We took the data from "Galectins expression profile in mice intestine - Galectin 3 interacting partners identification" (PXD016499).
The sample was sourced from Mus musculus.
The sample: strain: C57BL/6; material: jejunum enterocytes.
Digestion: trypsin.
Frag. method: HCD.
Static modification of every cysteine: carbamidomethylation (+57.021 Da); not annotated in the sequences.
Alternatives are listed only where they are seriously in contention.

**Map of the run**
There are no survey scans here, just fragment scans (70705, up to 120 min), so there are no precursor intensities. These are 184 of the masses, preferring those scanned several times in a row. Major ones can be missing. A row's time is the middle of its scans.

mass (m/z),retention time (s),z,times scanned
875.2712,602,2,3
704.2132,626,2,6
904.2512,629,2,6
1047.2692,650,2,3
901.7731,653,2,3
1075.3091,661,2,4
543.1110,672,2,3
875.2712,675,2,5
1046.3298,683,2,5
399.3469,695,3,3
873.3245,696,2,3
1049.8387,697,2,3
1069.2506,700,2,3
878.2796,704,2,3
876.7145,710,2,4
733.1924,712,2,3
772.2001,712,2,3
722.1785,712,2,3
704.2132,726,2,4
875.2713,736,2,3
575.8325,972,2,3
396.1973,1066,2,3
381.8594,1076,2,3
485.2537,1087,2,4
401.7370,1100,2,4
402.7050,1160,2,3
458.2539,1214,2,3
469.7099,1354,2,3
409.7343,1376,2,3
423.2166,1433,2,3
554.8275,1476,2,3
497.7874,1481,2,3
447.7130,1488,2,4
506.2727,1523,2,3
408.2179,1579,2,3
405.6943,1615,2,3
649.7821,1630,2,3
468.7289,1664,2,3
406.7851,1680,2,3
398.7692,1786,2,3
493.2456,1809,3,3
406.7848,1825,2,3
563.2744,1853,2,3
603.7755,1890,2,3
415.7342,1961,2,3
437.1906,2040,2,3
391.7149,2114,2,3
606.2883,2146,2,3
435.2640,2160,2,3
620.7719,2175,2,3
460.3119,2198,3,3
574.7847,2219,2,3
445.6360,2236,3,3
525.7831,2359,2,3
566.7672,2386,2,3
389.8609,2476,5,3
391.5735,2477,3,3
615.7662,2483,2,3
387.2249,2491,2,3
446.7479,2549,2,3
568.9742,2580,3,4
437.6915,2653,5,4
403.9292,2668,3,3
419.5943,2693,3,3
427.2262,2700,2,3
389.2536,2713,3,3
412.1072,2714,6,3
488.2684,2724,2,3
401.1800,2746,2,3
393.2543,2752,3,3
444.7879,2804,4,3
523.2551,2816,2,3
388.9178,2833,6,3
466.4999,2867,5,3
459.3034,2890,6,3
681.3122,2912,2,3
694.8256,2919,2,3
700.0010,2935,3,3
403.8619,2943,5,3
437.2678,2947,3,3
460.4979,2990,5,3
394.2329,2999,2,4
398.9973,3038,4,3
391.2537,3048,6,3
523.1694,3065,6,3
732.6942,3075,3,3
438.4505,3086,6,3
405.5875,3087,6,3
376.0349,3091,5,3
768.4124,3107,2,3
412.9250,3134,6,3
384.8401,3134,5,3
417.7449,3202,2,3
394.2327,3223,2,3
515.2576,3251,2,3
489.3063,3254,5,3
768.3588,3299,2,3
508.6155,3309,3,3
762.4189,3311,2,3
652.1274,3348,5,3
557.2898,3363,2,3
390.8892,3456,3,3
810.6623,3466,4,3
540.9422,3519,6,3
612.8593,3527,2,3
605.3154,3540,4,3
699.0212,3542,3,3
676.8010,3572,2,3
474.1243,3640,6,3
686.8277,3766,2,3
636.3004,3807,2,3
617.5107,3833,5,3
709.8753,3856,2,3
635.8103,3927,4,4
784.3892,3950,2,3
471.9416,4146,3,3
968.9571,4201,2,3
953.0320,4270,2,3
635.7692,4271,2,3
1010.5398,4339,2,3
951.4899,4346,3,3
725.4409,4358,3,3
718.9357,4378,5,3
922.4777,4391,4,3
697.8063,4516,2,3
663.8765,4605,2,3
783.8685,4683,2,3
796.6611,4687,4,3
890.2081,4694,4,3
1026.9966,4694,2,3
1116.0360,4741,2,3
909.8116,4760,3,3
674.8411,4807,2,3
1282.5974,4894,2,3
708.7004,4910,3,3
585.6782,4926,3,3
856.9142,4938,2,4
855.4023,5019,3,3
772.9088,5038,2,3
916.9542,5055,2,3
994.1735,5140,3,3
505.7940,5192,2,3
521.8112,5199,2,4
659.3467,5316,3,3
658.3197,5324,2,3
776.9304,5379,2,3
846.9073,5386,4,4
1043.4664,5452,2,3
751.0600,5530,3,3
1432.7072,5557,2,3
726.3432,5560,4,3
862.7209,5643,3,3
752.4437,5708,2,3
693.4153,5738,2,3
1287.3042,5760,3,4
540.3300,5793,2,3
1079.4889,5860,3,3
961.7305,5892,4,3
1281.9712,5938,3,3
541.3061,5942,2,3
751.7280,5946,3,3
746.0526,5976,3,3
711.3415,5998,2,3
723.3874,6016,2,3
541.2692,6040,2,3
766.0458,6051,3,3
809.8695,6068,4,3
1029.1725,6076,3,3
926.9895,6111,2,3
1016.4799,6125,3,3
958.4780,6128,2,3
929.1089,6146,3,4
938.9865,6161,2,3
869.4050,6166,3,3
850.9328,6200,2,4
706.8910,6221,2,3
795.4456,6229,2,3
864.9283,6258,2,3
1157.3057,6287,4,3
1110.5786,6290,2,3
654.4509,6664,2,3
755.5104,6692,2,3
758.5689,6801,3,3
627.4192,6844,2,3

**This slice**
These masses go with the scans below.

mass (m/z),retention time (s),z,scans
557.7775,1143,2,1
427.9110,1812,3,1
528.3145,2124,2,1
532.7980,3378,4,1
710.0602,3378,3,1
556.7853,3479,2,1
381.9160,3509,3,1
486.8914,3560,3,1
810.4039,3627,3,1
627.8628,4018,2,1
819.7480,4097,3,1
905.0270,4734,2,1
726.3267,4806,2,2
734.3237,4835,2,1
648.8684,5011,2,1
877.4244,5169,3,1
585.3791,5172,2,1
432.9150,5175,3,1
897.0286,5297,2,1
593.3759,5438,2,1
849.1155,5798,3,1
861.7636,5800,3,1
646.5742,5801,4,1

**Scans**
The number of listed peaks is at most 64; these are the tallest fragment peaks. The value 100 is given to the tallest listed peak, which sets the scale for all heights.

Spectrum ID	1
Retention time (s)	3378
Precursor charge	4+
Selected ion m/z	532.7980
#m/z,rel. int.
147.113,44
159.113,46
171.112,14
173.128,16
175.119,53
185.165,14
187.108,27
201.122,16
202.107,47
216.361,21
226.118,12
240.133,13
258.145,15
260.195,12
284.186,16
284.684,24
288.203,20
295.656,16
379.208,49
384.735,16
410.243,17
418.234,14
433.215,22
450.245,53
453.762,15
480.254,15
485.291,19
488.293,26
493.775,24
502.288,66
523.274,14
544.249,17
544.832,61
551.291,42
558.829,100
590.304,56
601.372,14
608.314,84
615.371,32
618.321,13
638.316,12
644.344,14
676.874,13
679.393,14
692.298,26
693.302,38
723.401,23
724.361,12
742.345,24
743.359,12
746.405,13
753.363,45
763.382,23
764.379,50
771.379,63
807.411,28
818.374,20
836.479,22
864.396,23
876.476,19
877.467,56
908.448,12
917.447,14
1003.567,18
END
Labelled peaks:
* 558.829 = b11^2
* 608.314 = y6
* 502.288 = b10^2
* 771.379 = y7
* 590.304 = y6-18
* 450.245 = y4
* 175.119 = y1
* 379.208 = y3
* 753.363 = y7-18
* 551.291 = y5
* 615.371 = b12^2
* 493.775 = b10-17^2
* 433.215 = y4-17
* 1003.567 = b10
* 295.656 = y6-18^2
* 480.254 = b5
* 171.112 = GL internal
* 679.393 = b13^2
* 226.118 = PQ internal
Leading candidate: SALHAKPQGLILQYGTAGFR (99%)

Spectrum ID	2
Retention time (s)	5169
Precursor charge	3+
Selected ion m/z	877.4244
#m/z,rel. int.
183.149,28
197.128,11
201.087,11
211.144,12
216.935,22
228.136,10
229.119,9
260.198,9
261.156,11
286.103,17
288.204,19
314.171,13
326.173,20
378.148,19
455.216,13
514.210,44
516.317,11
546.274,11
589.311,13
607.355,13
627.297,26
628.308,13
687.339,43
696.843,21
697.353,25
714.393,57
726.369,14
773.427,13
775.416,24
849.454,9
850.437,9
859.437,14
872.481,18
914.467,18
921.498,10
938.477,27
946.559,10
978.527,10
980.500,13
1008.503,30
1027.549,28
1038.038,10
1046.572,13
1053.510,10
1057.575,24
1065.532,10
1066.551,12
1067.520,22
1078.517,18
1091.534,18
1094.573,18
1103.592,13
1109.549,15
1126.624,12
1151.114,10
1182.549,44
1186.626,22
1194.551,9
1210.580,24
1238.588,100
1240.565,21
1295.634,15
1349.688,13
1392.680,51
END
Labelled peaks: nothing assigned
Leading candidate: unidentified

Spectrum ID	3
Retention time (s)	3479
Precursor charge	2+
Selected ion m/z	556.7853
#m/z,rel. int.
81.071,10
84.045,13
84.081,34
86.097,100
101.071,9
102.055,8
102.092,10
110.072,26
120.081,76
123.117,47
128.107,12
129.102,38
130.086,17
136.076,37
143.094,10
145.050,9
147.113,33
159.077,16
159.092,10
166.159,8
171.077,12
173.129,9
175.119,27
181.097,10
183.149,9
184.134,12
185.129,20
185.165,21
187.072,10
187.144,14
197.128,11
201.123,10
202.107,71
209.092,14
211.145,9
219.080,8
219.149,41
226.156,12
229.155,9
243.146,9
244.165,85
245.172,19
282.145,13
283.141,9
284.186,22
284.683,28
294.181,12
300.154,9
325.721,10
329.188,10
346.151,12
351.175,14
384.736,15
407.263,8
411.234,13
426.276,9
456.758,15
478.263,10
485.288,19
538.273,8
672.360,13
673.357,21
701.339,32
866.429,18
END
Labelled peaks:
* 86.097 = Imm-L/I
* 120.081 = Imm-F
* 219.149 = a2
* 129.102 = y1-18
* 84.081 = Imm-K-17
* 147.113 = y1
* 866.429 = y7
* 130.086 = y1-17
* 84.045 = Imm-E-18
* 102.055 = Imm-E
* 407.263 = y3
Leading candidate: VFNSEEFLK (90%)

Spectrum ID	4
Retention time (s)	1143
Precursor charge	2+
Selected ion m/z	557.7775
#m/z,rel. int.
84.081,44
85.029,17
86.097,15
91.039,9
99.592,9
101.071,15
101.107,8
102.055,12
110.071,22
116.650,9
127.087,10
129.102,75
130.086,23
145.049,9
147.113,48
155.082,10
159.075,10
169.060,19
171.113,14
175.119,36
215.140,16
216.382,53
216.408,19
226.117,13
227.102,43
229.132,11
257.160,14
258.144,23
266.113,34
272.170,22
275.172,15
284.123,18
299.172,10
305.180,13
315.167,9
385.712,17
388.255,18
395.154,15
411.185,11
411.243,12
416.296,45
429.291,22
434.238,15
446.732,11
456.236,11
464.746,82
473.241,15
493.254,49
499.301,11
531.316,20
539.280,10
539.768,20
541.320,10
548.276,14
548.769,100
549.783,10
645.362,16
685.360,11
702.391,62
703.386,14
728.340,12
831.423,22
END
Labelled peaks:
* 548.769 = p-18^2
* 464.746 = y8^2
* 129.102 = y1-18
* 702.391 = y6
* 493.254 = y9^2
* 147.113 = y1
* 416.296 = y3
* 84.081 = Imm-K-17
* 227.102 = PE internal
* 266.113 = b3-18
* 130.086 = y1-17
* 831.423 = y7
* 531.316 = y4
* 169.060 = b2-18
* 284.123 = b3
* 645.362 = y5
* 395.154 = b4-18
* 86.097 = Imm-L/I
* 102.055 = a1
* 456.236 = y8-17^2
* 685.360 = y6-17
* 127.087 = GP-28 internal
* 155.082 = GP internal
* 159.075 = a2
* 101.107 = Imm-K
Leading candidate: EGPEGNDIRK (99%)

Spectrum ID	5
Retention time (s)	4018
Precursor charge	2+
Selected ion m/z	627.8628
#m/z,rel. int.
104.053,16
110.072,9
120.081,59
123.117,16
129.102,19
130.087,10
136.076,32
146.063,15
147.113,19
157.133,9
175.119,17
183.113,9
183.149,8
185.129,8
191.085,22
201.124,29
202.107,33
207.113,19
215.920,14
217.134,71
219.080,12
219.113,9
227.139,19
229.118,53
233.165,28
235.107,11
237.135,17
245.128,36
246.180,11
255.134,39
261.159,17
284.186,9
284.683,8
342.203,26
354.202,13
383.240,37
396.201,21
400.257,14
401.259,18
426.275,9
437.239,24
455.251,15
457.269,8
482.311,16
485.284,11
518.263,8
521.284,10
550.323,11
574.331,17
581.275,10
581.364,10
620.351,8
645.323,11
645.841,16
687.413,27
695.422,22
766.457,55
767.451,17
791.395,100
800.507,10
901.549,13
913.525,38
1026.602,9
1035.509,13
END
Labelled peaks:
* 120.081 = Imm-F
* 766.457 = y7
* 229.118 = b2
* 913.525 = y8
* 383.240 = y3
* 201.124 = a2
* 342.203 = b3
* 695.422 = y6
* 147.113 = y1
* 129.102 = y1-18
* 482.311 = y4
* 246.180 = y2
* 130.087 = y1-17
* 110.072 = Imm-H
* 1026.602 = y9
* 457.269 = y8^2
Leading candidate: LDLFANVVHVK (99%)

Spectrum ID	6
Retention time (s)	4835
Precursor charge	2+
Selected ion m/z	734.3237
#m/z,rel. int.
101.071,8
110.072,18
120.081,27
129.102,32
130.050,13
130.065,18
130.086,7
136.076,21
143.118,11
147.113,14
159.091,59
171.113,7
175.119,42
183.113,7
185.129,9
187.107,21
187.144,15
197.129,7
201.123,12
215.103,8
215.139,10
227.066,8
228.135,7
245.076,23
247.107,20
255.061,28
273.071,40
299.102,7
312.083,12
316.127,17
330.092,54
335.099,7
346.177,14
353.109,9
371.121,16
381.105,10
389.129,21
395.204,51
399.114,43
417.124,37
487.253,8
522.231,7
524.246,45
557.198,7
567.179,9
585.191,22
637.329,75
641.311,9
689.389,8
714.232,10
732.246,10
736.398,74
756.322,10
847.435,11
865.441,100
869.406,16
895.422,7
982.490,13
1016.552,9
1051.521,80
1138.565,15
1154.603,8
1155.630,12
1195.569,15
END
Labelled peaks:
* 865.441 = y7
* 1051.521 = y8
* 637.329 = y5
* 736.398 = y6
* 159.091 = Imm-W
* 330.092 = b3
* 395.204 = y3
* 524.246 = y4
* 399.114 = b4-18
* 175.119 = y1
* 273.071 = b2
* 417.124 = b4
* 255.061 = b2-18
* 245.076 = a2
* 585.191 = b5-18
* 136.076 = Imm-Y
* 389.129 = a4
* 316.127 = WE internal
* 1195.569 = y10
* 130.050 = a1
* 312.083 = b3-18
* 847.435 = y7-18
* 714.232 = b6-18
* 732.246 = b6
Leading candidate: (+42.01)-DDGSWEVIEGYR (85%)

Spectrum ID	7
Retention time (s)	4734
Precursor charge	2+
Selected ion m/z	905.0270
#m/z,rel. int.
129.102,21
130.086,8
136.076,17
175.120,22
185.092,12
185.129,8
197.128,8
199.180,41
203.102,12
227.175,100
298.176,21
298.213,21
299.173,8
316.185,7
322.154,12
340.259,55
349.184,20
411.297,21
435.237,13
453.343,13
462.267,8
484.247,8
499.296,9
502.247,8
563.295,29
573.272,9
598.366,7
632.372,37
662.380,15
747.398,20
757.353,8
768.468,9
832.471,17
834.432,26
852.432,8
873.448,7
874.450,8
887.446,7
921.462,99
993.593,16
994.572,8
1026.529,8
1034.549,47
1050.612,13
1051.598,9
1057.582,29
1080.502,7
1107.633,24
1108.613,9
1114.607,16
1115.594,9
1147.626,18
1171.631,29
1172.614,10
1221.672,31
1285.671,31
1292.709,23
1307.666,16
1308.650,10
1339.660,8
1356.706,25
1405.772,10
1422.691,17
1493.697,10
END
Labelled peaks:
* 227.175 = b2
* 340.259 = b3
* 199.180 = a2
* 1285.671 = y12
* 1221.672 = y12-64
* 1057.582 = y9
* 1171.631 = y11
* 563.295 = y4
* 1356.706 = y13
* 1107.633 = y11-64
* 1292.709 = y13-64
* 175.120 = y1
* 411.297 = IILA internal
* 298.213 = ILA internal
* 832.471 = y7
* 1114.607 = y10
* 435.237 = y3
* 1050.612 = y10-64
* 453.343 = b4
* 322.154 = y2
* 499.296 = y4-64
* 768.468 = y7-64
* 299.173 = LAN internal
* 598.366 = y5-64
Leading candidate: LIILANGGPQGLVQIM(+15.99)R (99%)

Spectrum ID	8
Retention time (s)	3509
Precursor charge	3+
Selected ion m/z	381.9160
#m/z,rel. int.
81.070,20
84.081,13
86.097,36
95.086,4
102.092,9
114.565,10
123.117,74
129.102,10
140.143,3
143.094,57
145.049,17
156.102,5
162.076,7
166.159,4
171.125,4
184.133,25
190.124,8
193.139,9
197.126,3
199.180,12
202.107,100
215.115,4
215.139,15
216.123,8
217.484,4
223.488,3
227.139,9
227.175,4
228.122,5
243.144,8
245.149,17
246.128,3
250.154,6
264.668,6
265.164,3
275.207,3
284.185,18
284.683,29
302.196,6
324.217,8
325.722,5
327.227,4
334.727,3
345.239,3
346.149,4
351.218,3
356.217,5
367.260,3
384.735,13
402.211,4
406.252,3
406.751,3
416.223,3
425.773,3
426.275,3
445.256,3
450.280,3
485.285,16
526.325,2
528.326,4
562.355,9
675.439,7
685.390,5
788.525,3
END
Labelled peaks:
* 86.097 = Imm-L/I
* 84.081 = Imm-K-17
* 199.180 = a2
* 129.102 = y1-18
* 562.355 = y5
* 675.439 = y6
* 356.217 = b3
* 227.175 = b2
* 275.207 = y2
* 788.525 = y7
* 450.280 = y8-18^2
Leading candidate: ILEIISSLKK (90%)

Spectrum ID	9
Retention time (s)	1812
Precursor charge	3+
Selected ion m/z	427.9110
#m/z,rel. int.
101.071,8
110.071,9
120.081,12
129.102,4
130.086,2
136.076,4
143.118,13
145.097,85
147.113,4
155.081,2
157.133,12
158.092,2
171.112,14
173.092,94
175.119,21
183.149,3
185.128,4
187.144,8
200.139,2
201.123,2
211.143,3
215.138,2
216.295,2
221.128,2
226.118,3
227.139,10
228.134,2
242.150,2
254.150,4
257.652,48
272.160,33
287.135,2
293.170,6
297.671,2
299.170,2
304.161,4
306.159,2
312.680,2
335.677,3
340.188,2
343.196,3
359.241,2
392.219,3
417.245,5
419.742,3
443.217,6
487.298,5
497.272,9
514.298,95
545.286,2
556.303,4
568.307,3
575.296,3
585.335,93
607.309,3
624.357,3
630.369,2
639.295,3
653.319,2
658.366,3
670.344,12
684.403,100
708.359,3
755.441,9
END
Labelled peaks:
* 175.119 = y1
* 110.071 = Imm-H
* 101.071 = Imm-Q
* 487.298 = y4
* 658.366 = b5
* 624.357 = y5
* 630.369 = a5
* 545.286 = b4
* 312.680 = y5^2
* 359.241 = y3
* 158.092 = y1-17
Leading candidate: RTTWLHQALR (90%)
Further peaks fit a co-eluting peptide: ALNLHMR, 2+, precursor 427.74. Ions: b2 185.128, b3 299.170, y2 306.159, y3 443.217, y4 556.303, y5 670.344

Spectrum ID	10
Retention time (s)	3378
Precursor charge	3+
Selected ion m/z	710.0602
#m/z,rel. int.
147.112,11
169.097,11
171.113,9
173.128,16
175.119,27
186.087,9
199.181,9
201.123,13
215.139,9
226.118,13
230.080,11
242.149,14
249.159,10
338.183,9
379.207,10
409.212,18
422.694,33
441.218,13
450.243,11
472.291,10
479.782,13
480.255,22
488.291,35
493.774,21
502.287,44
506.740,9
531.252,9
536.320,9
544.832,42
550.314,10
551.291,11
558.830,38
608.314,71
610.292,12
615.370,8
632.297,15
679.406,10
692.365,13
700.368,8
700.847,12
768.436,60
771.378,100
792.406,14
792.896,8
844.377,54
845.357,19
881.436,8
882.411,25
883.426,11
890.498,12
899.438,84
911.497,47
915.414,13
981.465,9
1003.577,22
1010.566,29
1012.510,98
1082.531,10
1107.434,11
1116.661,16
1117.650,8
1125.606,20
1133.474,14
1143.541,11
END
Same neutral mass as scan 1, at another charge and at about the same time. Recurring here: scan 1's b12^2, b13^2, y1, y3, y4, y5, y6 and y7.
Labelled peaks:
* 771.378 = y7
* 1012.510 = y9
* 899.438 = y8
* 608.314 = y6
* 502.287 = b10^2
* 558.830 = b11^2
* 175.119 = y1
* 882.411 = y8-17
* 480.255 = b5
* 1003.577 = b10
* 493.774 = b10-17^2
* 1125.606 = y10
* 409.212 = b4
* 1116.661 = b11
* 242.149 = LQ internal
* 441.218 = y8-18^2
* 226.118 = PQ internal
* 890.498 = b9
* 450.243 = y4
* 551.291 = y5
* 379.207 = y3
* 679.406 = b13^2
* 550.314 = b11-17^2
* 171.113 = GL internal
* 186.087 = QG internal
* 615.370 = b12^2
* 881.436 = y8-18
Leading candidate: SALHAKPQGLILQYGTAGFR (99%)

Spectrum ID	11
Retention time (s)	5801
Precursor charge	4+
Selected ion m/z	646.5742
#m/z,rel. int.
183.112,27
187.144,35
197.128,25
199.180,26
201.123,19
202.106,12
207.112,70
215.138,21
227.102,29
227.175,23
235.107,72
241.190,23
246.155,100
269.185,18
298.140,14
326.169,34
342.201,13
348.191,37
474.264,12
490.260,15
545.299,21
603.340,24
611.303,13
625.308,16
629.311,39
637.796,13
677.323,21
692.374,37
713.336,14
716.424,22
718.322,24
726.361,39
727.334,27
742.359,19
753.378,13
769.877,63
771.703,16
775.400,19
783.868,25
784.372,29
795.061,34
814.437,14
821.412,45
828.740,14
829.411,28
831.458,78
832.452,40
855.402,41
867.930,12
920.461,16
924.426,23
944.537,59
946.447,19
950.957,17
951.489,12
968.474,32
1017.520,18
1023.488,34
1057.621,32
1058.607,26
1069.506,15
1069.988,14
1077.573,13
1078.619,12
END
Labelled peaks: nothing assigned
Leading candidate: no confident match

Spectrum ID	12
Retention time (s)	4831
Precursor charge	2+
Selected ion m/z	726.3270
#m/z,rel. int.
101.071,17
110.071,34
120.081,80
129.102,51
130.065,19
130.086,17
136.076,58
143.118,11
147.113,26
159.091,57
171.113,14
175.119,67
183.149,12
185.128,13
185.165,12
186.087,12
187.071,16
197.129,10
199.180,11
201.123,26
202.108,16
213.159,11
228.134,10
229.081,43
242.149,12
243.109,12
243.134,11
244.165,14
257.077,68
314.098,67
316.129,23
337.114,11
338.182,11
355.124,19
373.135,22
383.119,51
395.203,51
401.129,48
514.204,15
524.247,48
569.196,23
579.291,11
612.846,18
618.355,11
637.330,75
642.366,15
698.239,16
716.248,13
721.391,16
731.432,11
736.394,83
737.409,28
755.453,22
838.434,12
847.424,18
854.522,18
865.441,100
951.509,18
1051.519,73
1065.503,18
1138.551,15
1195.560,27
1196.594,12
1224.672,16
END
Against scan 6, the neutral mass is about 15.99 Da lighter. Shared peaks include scan 6's y1, y3, y4, y5, y6, y7 and y8. Shifted by that mass: scan 6's b2 to 257.077, b3 to 314.098, b4 to 401.129, b6 to 716.248.
Labelled peaks:
* 865.441 = y7
* 736.394 = y6
* 637.330 = y5
* 1051.519 = y8
* 257.077 = b2
* 175.119 = y1
* 314.098 = b3
* 136.076 = Imm-Y
* 159.091 = Imm-W
* 395.203 = y3
* 383.119 = b4-18
* 401.129 = b4
* 524.247 = y4
* 229.081 = a2
* 316.129 = WE internal
* 569.196 = b5-18
* 373.135 = a4
* 847.424 = y7-18
* 187.071 = EG internal
* 698.239 = b6-18
* 1138.551 = y9
* 716.248 = b6
* 185.165 = VI-28 internal
* 243.134 = IE internal
* 338.182 = y2
* 213.159 = VI internal
Leading candidate: (+26.02)-DDGSWEVIEGYR (90%)

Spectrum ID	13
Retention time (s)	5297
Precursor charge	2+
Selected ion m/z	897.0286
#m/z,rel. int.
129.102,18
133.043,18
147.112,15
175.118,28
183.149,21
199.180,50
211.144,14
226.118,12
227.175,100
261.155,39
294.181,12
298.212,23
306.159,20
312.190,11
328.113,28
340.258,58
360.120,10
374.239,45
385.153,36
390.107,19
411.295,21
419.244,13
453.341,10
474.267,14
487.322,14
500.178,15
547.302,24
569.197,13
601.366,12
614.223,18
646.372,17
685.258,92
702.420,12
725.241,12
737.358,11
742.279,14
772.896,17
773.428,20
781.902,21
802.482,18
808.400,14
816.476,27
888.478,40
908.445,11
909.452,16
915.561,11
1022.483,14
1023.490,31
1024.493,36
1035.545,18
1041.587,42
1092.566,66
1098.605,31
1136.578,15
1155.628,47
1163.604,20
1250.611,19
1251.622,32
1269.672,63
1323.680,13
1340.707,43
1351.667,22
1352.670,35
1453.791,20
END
Compared with scan 7, this peptide measures about 16.00 Da lighter. The peaks in common include scan 7's b2, b3, b4 and y1. Shifted by that mass: scan 7's y2 to 306.159, y3 to 419.244, y4 to 547.302, y7 to 816.476, y9 to 1041.587.
Labelled peaks:
* 227.175 = b2
* 1269.672 = y12
* 340.258 = b3
* 199.180 = a2
* 1155.628 = y11
* 1340.707 = y13
* 1041.587 = y9
* 1098.605 = y10
* 175.118 = y1
* 816.476 = y7
* 547.302 = y4
* 298.212 = ILA internal
* 411.295 = IILA internal
* 1453.791 = y14
* 306.159 = y2
* 646.372 = y5
* 419.244 = y3
* 1323.680 = y13-17
* 453.341 = b4
Leading candidate: LIILANGGPQGLVQIMR (99%)
Further peaks fit a co-eluting peptide: DDPLTNLNTAFDVAER, 2+, precursor 895.93. Ions: b3 328.113, y4 474.267, y8 908.445, y9 1022.483

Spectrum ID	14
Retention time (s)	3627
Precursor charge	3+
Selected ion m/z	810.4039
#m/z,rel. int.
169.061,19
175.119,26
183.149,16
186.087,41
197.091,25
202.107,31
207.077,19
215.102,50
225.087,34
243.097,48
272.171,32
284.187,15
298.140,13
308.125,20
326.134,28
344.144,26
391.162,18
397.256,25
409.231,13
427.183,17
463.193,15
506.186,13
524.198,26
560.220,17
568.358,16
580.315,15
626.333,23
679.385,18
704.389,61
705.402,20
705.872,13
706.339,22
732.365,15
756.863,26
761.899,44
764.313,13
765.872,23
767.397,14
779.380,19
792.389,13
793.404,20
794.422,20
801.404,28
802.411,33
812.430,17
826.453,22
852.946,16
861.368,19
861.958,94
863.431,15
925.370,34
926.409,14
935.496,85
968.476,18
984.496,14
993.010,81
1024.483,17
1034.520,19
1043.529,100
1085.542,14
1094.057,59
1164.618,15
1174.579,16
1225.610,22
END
Labelled peaks:
* 1043.529 = y19^2
* 861.958 = y16^2
* 935.496 = y17^2
* 993.010 = y18^2
* 704.389 = y13^2
* 1094.057 = y20^2
* 215.102 = a2
* 243.097 = b2
* 761.899 = y14^2
* 225.087 = b2-18
* 326.134 = b3-18
* 344.144 = b3
* 397.256 = y3
* 626.333 = y6
* 1034.520 = y19-18^2
* 427.183 = b4-18
* 560.220 = b5
* 852.946 = y16-18^2
* 1085.542 = y20-17^2
* 984.496 = y18-17^2
Leading candidate: (+42.01)-EATTDFTVDSRPLTQVGGDHIK (35%)

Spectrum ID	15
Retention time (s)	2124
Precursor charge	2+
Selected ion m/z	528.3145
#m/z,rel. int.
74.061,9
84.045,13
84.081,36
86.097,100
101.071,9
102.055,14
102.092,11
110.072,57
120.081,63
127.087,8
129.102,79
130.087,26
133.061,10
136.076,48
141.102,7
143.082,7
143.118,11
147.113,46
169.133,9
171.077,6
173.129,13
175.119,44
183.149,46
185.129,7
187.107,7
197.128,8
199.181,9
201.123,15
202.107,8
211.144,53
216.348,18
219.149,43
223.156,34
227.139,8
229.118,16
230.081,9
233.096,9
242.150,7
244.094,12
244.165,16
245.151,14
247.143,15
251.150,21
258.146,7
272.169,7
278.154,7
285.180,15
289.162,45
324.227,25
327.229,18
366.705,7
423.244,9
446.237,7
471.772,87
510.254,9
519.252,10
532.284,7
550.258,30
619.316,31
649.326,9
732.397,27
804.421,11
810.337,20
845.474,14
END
Labelled peaks:
* 86.097 = Imm-L/I
* 471.772 = y8^2
* 211.144 = b2
* 183.149 = a2
* 289.162 = y2
* 175.119 = y1
* 84.081 = Imm-K-17
* 619.316 = y5
* 732.397 = y6
* 324.227 = b3
* 423.244 = y7^2
* 366.705 = y6^2
* 532.284 = y4
Leading candidate: LPLLSKDNR (99%)

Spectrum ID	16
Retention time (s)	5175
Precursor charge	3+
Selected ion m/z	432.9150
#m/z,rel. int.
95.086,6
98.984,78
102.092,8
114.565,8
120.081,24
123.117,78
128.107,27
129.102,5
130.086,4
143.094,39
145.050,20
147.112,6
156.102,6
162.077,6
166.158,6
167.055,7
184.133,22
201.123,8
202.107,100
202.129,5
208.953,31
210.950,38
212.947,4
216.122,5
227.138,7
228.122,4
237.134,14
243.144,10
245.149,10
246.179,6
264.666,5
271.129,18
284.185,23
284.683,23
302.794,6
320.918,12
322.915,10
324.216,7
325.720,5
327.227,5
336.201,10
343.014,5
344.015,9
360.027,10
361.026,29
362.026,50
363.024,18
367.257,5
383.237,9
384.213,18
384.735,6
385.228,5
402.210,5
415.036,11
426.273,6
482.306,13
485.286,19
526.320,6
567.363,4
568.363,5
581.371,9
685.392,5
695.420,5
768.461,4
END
Labelled peaks:
* 128.107 = a1
* 120.081 = Imm-F
* 271.129 = b2
* 384.213 = b3
* 482.306 = y4
* 383.237 = y3
* 581.371 = y5
* 147.112 = y1
* 156.102 = b1
* 246.179 = y2
* 129.102 = y1-18
* 695.420 = y6
* 130.086 = y1-17
Leading candidate: (+42.01)-LDLFANVVHVK (40%)

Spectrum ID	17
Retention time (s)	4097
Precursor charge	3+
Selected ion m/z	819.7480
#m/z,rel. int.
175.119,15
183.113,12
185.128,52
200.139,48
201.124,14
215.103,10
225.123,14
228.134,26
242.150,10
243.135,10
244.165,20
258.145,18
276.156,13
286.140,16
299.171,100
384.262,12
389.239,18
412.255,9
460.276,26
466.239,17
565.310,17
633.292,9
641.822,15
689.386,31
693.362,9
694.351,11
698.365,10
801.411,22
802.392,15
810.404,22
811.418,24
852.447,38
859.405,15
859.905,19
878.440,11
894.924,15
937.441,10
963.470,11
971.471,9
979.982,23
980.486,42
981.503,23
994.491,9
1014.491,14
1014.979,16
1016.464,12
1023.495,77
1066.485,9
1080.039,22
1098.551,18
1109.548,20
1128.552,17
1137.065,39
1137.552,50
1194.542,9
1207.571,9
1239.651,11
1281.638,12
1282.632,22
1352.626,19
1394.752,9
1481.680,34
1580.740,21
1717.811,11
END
Labelled peaks:
* 299.171 = b3
* 1023.495 = y18^2
* 185.128 = b2
* 200.139 = IN-28 internal
* 980.486 = y17^2 isotope
* 1137.065 = y20^2
* 852.447 = y7
* 1481.680 = y12
* 689.386 = y6
* 460.276 = y4
* 228.134 = IN internal
* 979.982 = y17^2
* 1080.039 = y19^2
* 1580.740 = y13
* 1109.548 = y9
* 1352.626 = y11
* 859.905 = y14^2 isotope
* 258.145 = y2-18
* 389.239 = y3
* 1128.552 = y20-17^2
* 1014.979 = y18-17^2
* 894.924 = y15^2
* 859.405 = y14^2
* 201.124 = IS internal
* 1014.491 = y18-18^2
* 225.123 = LE-18 internal
* 276.156 = y2
* 183.113 = IS-18 internal
* 384.262 = a4
* 963.470 = y8-17
* 1717.811 = y14
* 242.150 = GLA internal
* 243.135 = LE internal
* 412.255 = b4
* 971.471 = y17-17^2
Leading candidate: AINISGLAHVENEEQYTQALEK (99%)

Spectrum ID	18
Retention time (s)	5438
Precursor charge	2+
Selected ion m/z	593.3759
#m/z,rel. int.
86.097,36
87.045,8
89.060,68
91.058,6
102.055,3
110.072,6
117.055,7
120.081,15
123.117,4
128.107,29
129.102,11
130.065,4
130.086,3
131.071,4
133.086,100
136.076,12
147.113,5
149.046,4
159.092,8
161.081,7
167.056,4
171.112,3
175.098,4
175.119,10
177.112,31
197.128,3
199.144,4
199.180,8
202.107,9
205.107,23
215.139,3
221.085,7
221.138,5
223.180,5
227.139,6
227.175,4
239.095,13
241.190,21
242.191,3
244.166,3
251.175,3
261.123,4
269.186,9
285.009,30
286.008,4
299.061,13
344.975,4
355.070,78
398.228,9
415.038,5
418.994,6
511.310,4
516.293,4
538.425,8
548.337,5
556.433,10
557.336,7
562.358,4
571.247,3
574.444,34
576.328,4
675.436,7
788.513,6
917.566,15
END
Compared with scan 8, the neutral mass is about 42.01 Da heavier. Recurring here: that scan's y5, y6 and y7. Shifted by that mass: scan 8's b2 to 269.186, b3 to 398.228.
Labelled peaks:
* 86.097 = Imm-L/I
* 128.107 = a1
* 241.190 = a2
* 917.566 = y8
* 129.102 = y1-18
* 398.228 = b3
* 269.186 = b2
* 675.436 = y6
* 788.513 = y7
* 147.113 = y1
* 562.358 = y5
* 511.310 = b4
* 251.175 = b2-18
* 130.086 = y1-17
* 102.055 = Imm-E
Leading candidate: (+42.01)-ILEIISSLKK (60%)

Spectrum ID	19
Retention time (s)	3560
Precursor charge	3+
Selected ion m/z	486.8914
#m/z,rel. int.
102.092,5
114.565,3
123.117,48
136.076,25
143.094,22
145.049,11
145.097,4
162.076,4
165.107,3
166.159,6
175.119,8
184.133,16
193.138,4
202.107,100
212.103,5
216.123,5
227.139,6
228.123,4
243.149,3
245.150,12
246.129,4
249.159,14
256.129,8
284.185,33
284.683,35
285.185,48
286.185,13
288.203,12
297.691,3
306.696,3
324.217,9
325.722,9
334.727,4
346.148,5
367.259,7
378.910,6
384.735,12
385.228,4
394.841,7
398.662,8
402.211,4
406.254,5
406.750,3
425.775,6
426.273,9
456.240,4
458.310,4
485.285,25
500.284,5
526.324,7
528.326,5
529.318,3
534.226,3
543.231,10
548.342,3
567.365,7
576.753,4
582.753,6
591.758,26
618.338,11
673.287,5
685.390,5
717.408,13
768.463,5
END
Labelled peaks:
* 591.758 = y10^2
* 136.076 = Imm-Y
* 249.159 = a2
* 288.203 = y2
* 543.231 = y9^2
* 175.119 = y1
* 394.841 = y10^3
* 582.753 = y10-18^2
* 673.287 = y11^2
* 500.284 = y4
* 534.226 = y9-18^2
Leading candidate: LYPPSAEYPDLR, carrying a calcium ion in place of two protons (+37.947 Da) at an undetermined site (65%)

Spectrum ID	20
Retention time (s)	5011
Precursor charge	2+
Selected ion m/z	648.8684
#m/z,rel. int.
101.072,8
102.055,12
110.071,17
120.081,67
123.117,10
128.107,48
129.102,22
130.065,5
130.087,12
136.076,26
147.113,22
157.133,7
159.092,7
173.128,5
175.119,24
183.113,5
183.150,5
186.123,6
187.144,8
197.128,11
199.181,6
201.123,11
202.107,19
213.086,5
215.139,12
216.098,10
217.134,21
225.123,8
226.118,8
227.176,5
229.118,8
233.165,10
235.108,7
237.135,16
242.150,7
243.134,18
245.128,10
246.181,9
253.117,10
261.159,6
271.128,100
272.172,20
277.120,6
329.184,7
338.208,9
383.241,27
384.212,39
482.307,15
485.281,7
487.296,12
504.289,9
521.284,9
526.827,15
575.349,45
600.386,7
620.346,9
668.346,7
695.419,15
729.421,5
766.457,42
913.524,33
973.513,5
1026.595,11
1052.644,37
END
Relative to scan 5, the neutral mass is about 42.01 Da heavier. The peaks in common include that scan's y1, y2, y3, y4, y6, y7 and y8. Shifted by that mass: that scan's b2 to 271.128, b3 to 384.212.
Labelled peaks:
* 271.128 = b2
* 120.081 = Imm-F
* 128.107 = a1
* 766.457 = y7
* 384.212 = b3
* 913.524 = y8
* 383.241 = y3
* 129.102 = y1-18
* 147.113 = y1
* 243.134 = a2
* 110.071 = Imm-H
* 237.135 = VH internal
* 695.419 = y6
* 482.307 = y4
* 130.087 = y1-17
* 201.123 = DL-28 internal
* 233.165 = LF-28 internal
* 253.117 = b2-18
* 246.181 = y2
* 229.118 = DL internal
* 261.159 = LF internal
Leading candidate: (+42.01)-LDLFANVVHVK (85%)

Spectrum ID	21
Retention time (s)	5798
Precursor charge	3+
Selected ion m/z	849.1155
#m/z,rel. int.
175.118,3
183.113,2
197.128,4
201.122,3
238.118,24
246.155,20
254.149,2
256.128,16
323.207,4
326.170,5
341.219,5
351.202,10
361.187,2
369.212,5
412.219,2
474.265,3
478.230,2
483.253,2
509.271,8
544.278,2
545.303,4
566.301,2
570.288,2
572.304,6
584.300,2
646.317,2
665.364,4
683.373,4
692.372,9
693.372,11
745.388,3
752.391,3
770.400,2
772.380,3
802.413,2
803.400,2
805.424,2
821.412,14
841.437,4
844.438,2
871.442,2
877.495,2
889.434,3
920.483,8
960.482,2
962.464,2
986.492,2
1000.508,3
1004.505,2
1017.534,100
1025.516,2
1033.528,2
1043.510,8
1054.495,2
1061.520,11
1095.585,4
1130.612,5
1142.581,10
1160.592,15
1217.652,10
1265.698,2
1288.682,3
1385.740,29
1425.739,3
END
Labelled peaks:
* 1017.534 = y9
* 1385.740 = y13
* 238.118 = PAS-18 internal
* 246.155 = y2
* 256.128 = PAS internal
* 1160.592 = b13
* 821.412 = y7
* 1061.520 = b12
* 693.372 = y13^2
* 1217.652 = y11
* 1142.581 = b13-18
* 692.372 = y6
* 509.271 = y9^2
* 920.483 = y8
* 1043.510 = b12-18
* 1130.612 = y10
* 369.212 = PASL internal
* 326.170 = PVE internal
* 545.303 = y5
* 841.437 = b10
* 683.373 = b8
* 197.128 = VP internal
* 665.364 = b8-18
* 1000.508 = y9-17
* 1288.682 = y12
* 175.118 = y1
* 201.122 = b2
* 752.391 = b9-18
* 474.265 = y4
* 254.149 = b3-18
* 361.187 = y3
* 1004.505 = b11
* 544.278 = PVEFA internal
* 803.400 = y7-18
* 770.400 = b9
* 570.288 = b7
* 986.492 = b11-18
* 1033.528 = a12
* 183.113 = b2-18
* 844.438 = y16-17^2
Leading candidate: VTASGPGLSAYGVPASLPVEFAIDAR (99%)

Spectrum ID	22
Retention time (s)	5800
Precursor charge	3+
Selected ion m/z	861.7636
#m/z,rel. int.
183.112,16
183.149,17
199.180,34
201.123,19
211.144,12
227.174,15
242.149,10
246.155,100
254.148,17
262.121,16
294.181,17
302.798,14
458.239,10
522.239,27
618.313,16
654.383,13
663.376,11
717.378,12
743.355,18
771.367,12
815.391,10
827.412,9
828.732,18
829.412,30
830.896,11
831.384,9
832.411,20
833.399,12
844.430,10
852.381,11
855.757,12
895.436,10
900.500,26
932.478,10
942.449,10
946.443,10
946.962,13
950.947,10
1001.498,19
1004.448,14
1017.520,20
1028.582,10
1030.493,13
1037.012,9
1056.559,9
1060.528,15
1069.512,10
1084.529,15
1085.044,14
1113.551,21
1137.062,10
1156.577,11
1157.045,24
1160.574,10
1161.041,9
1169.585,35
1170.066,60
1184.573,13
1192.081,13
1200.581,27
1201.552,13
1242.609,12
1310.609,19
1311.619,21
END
Labelled peaks:
* 246.155 = y2
* 201.123 = b2
* 254.148 = b3-18
* 183.112 = b2-18
* 1084.529 = y21^2
* 1192.081 = y24^2
* 855.757 = p-18^3
* 1242.609 = y25^2
* 1156.577 = y23^2
* 942.449 = y18-17^2
* 950.947 = y18^2
* 1160.574 = b13
Leading candidate: VTASGPGLSAYGVPASLPVEFAIDAR and a calcium ion in place of two protons (+37.947 Da), position not fixed by the fragments (40%)

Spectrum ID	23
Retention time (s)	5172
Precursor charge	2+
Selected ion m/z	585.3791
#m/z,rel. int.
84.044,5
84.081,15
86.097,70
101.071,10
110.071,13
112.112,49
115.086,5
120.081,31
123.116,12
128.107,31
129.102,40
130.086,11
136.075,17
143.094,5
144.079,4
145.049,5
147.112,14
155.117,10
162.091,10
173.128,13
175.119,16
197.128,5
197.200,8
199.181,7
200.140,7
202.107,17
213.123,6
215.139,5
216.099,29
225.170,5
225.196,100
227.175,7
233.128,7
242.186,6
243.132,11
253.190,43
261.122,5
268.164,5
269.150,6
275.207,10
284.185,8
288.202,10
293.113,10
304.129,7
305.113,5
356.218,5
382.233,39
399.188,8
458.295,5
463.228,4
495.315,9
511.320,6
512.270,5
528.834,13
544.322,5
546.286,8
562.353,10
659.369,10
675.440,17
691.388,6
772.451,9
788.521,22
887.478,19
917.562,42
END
Compared with scan 8, the neutral mass is about 26.02 Da heavier. Recurring here: that scan's y2, y5, y6 and y7. Shifted by that mass: that scan's b2 to 253.190, b3 to 382.233.
Labelled peaks:
* 225.196 = a2
* 86.097 = Imm-L/I
* 112.112 = a1
* 253.190 = b2
* 917.562 = y8
* 129.102 = y1-18
* 382.233 = b3
* 788.521 = y7
* 675.440 = y6
* 84.081 = Imm-K-17
* 147.112 = y1
* 243.132 = LE internal
* 130.086 = y1-17
* 562.353 = y5
* 275.207 = y2
* 495.315 = b4
* 199.181 = II-28 internal
* 227.175 = II internal
* 242.186 = LK internal
* 84.044 = Imm-E-18
* 215.139 = LE-28 internal
* 458.295 = y4-17
* 356.218 = LEI internal
Leading candidate: (+26.02)-ILEIISSLKK (55%)

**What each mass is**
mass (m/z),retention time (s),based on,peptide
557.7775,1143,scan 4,EGPEGNDIRK
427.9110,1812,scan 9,RTTWLHQALR
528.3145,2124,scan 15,LPLLSKDNR
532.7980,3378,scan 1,SALHAKPQGLILQYGTAGFR
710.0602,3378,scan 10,SALHAKPQGLILQYGTAGFR
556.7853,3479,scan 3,VFNSEEFLK
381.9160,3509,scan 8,ILEIISSLKK
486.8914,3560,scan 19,"LYPPSAEYPDLR plus a calcium ion in place of two protons (+37.947 Da), site not determined (uncertain)"
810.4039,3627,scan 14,(+42.01)-EATTDFTVDSRPLTQVGGDHIK (only a guess)
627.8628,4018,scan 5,LDLFANVVHVK
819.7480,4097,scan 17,AINISGLAHVENEEQYTQALEK
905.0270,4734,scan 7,LIILANGGPQGLVQIM(+15.99)R
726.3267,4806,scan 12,(+26.02)-DDGSWEVIEGYR
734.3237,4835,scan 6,(+42.01)-DDGSWEVIEGYR
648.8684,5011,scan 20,(+42.01)-LDLFANVVHVK
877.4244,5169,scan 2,unknown
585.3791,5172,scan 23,(+26.02)-ILEIISSLKK (uncertain)
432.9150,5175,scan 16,(+42.01)-LDLFANVVHVK (only a guess)
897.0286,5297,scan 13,LIILANGGPQGLVQIMR
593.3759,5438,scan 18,(+42.01)-ILEIISSLKK (uncertain)
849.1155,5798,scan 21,VTASGPGLSAYGVPASLPVEFAIDAR
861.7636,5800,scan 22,"VTASGPGLSAYGVPASLPVEFAIDAR and a calcium ion in place of two protons (+37.947 Da), position not fixed by the fragments (only a guess)"
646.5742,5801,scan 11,unknown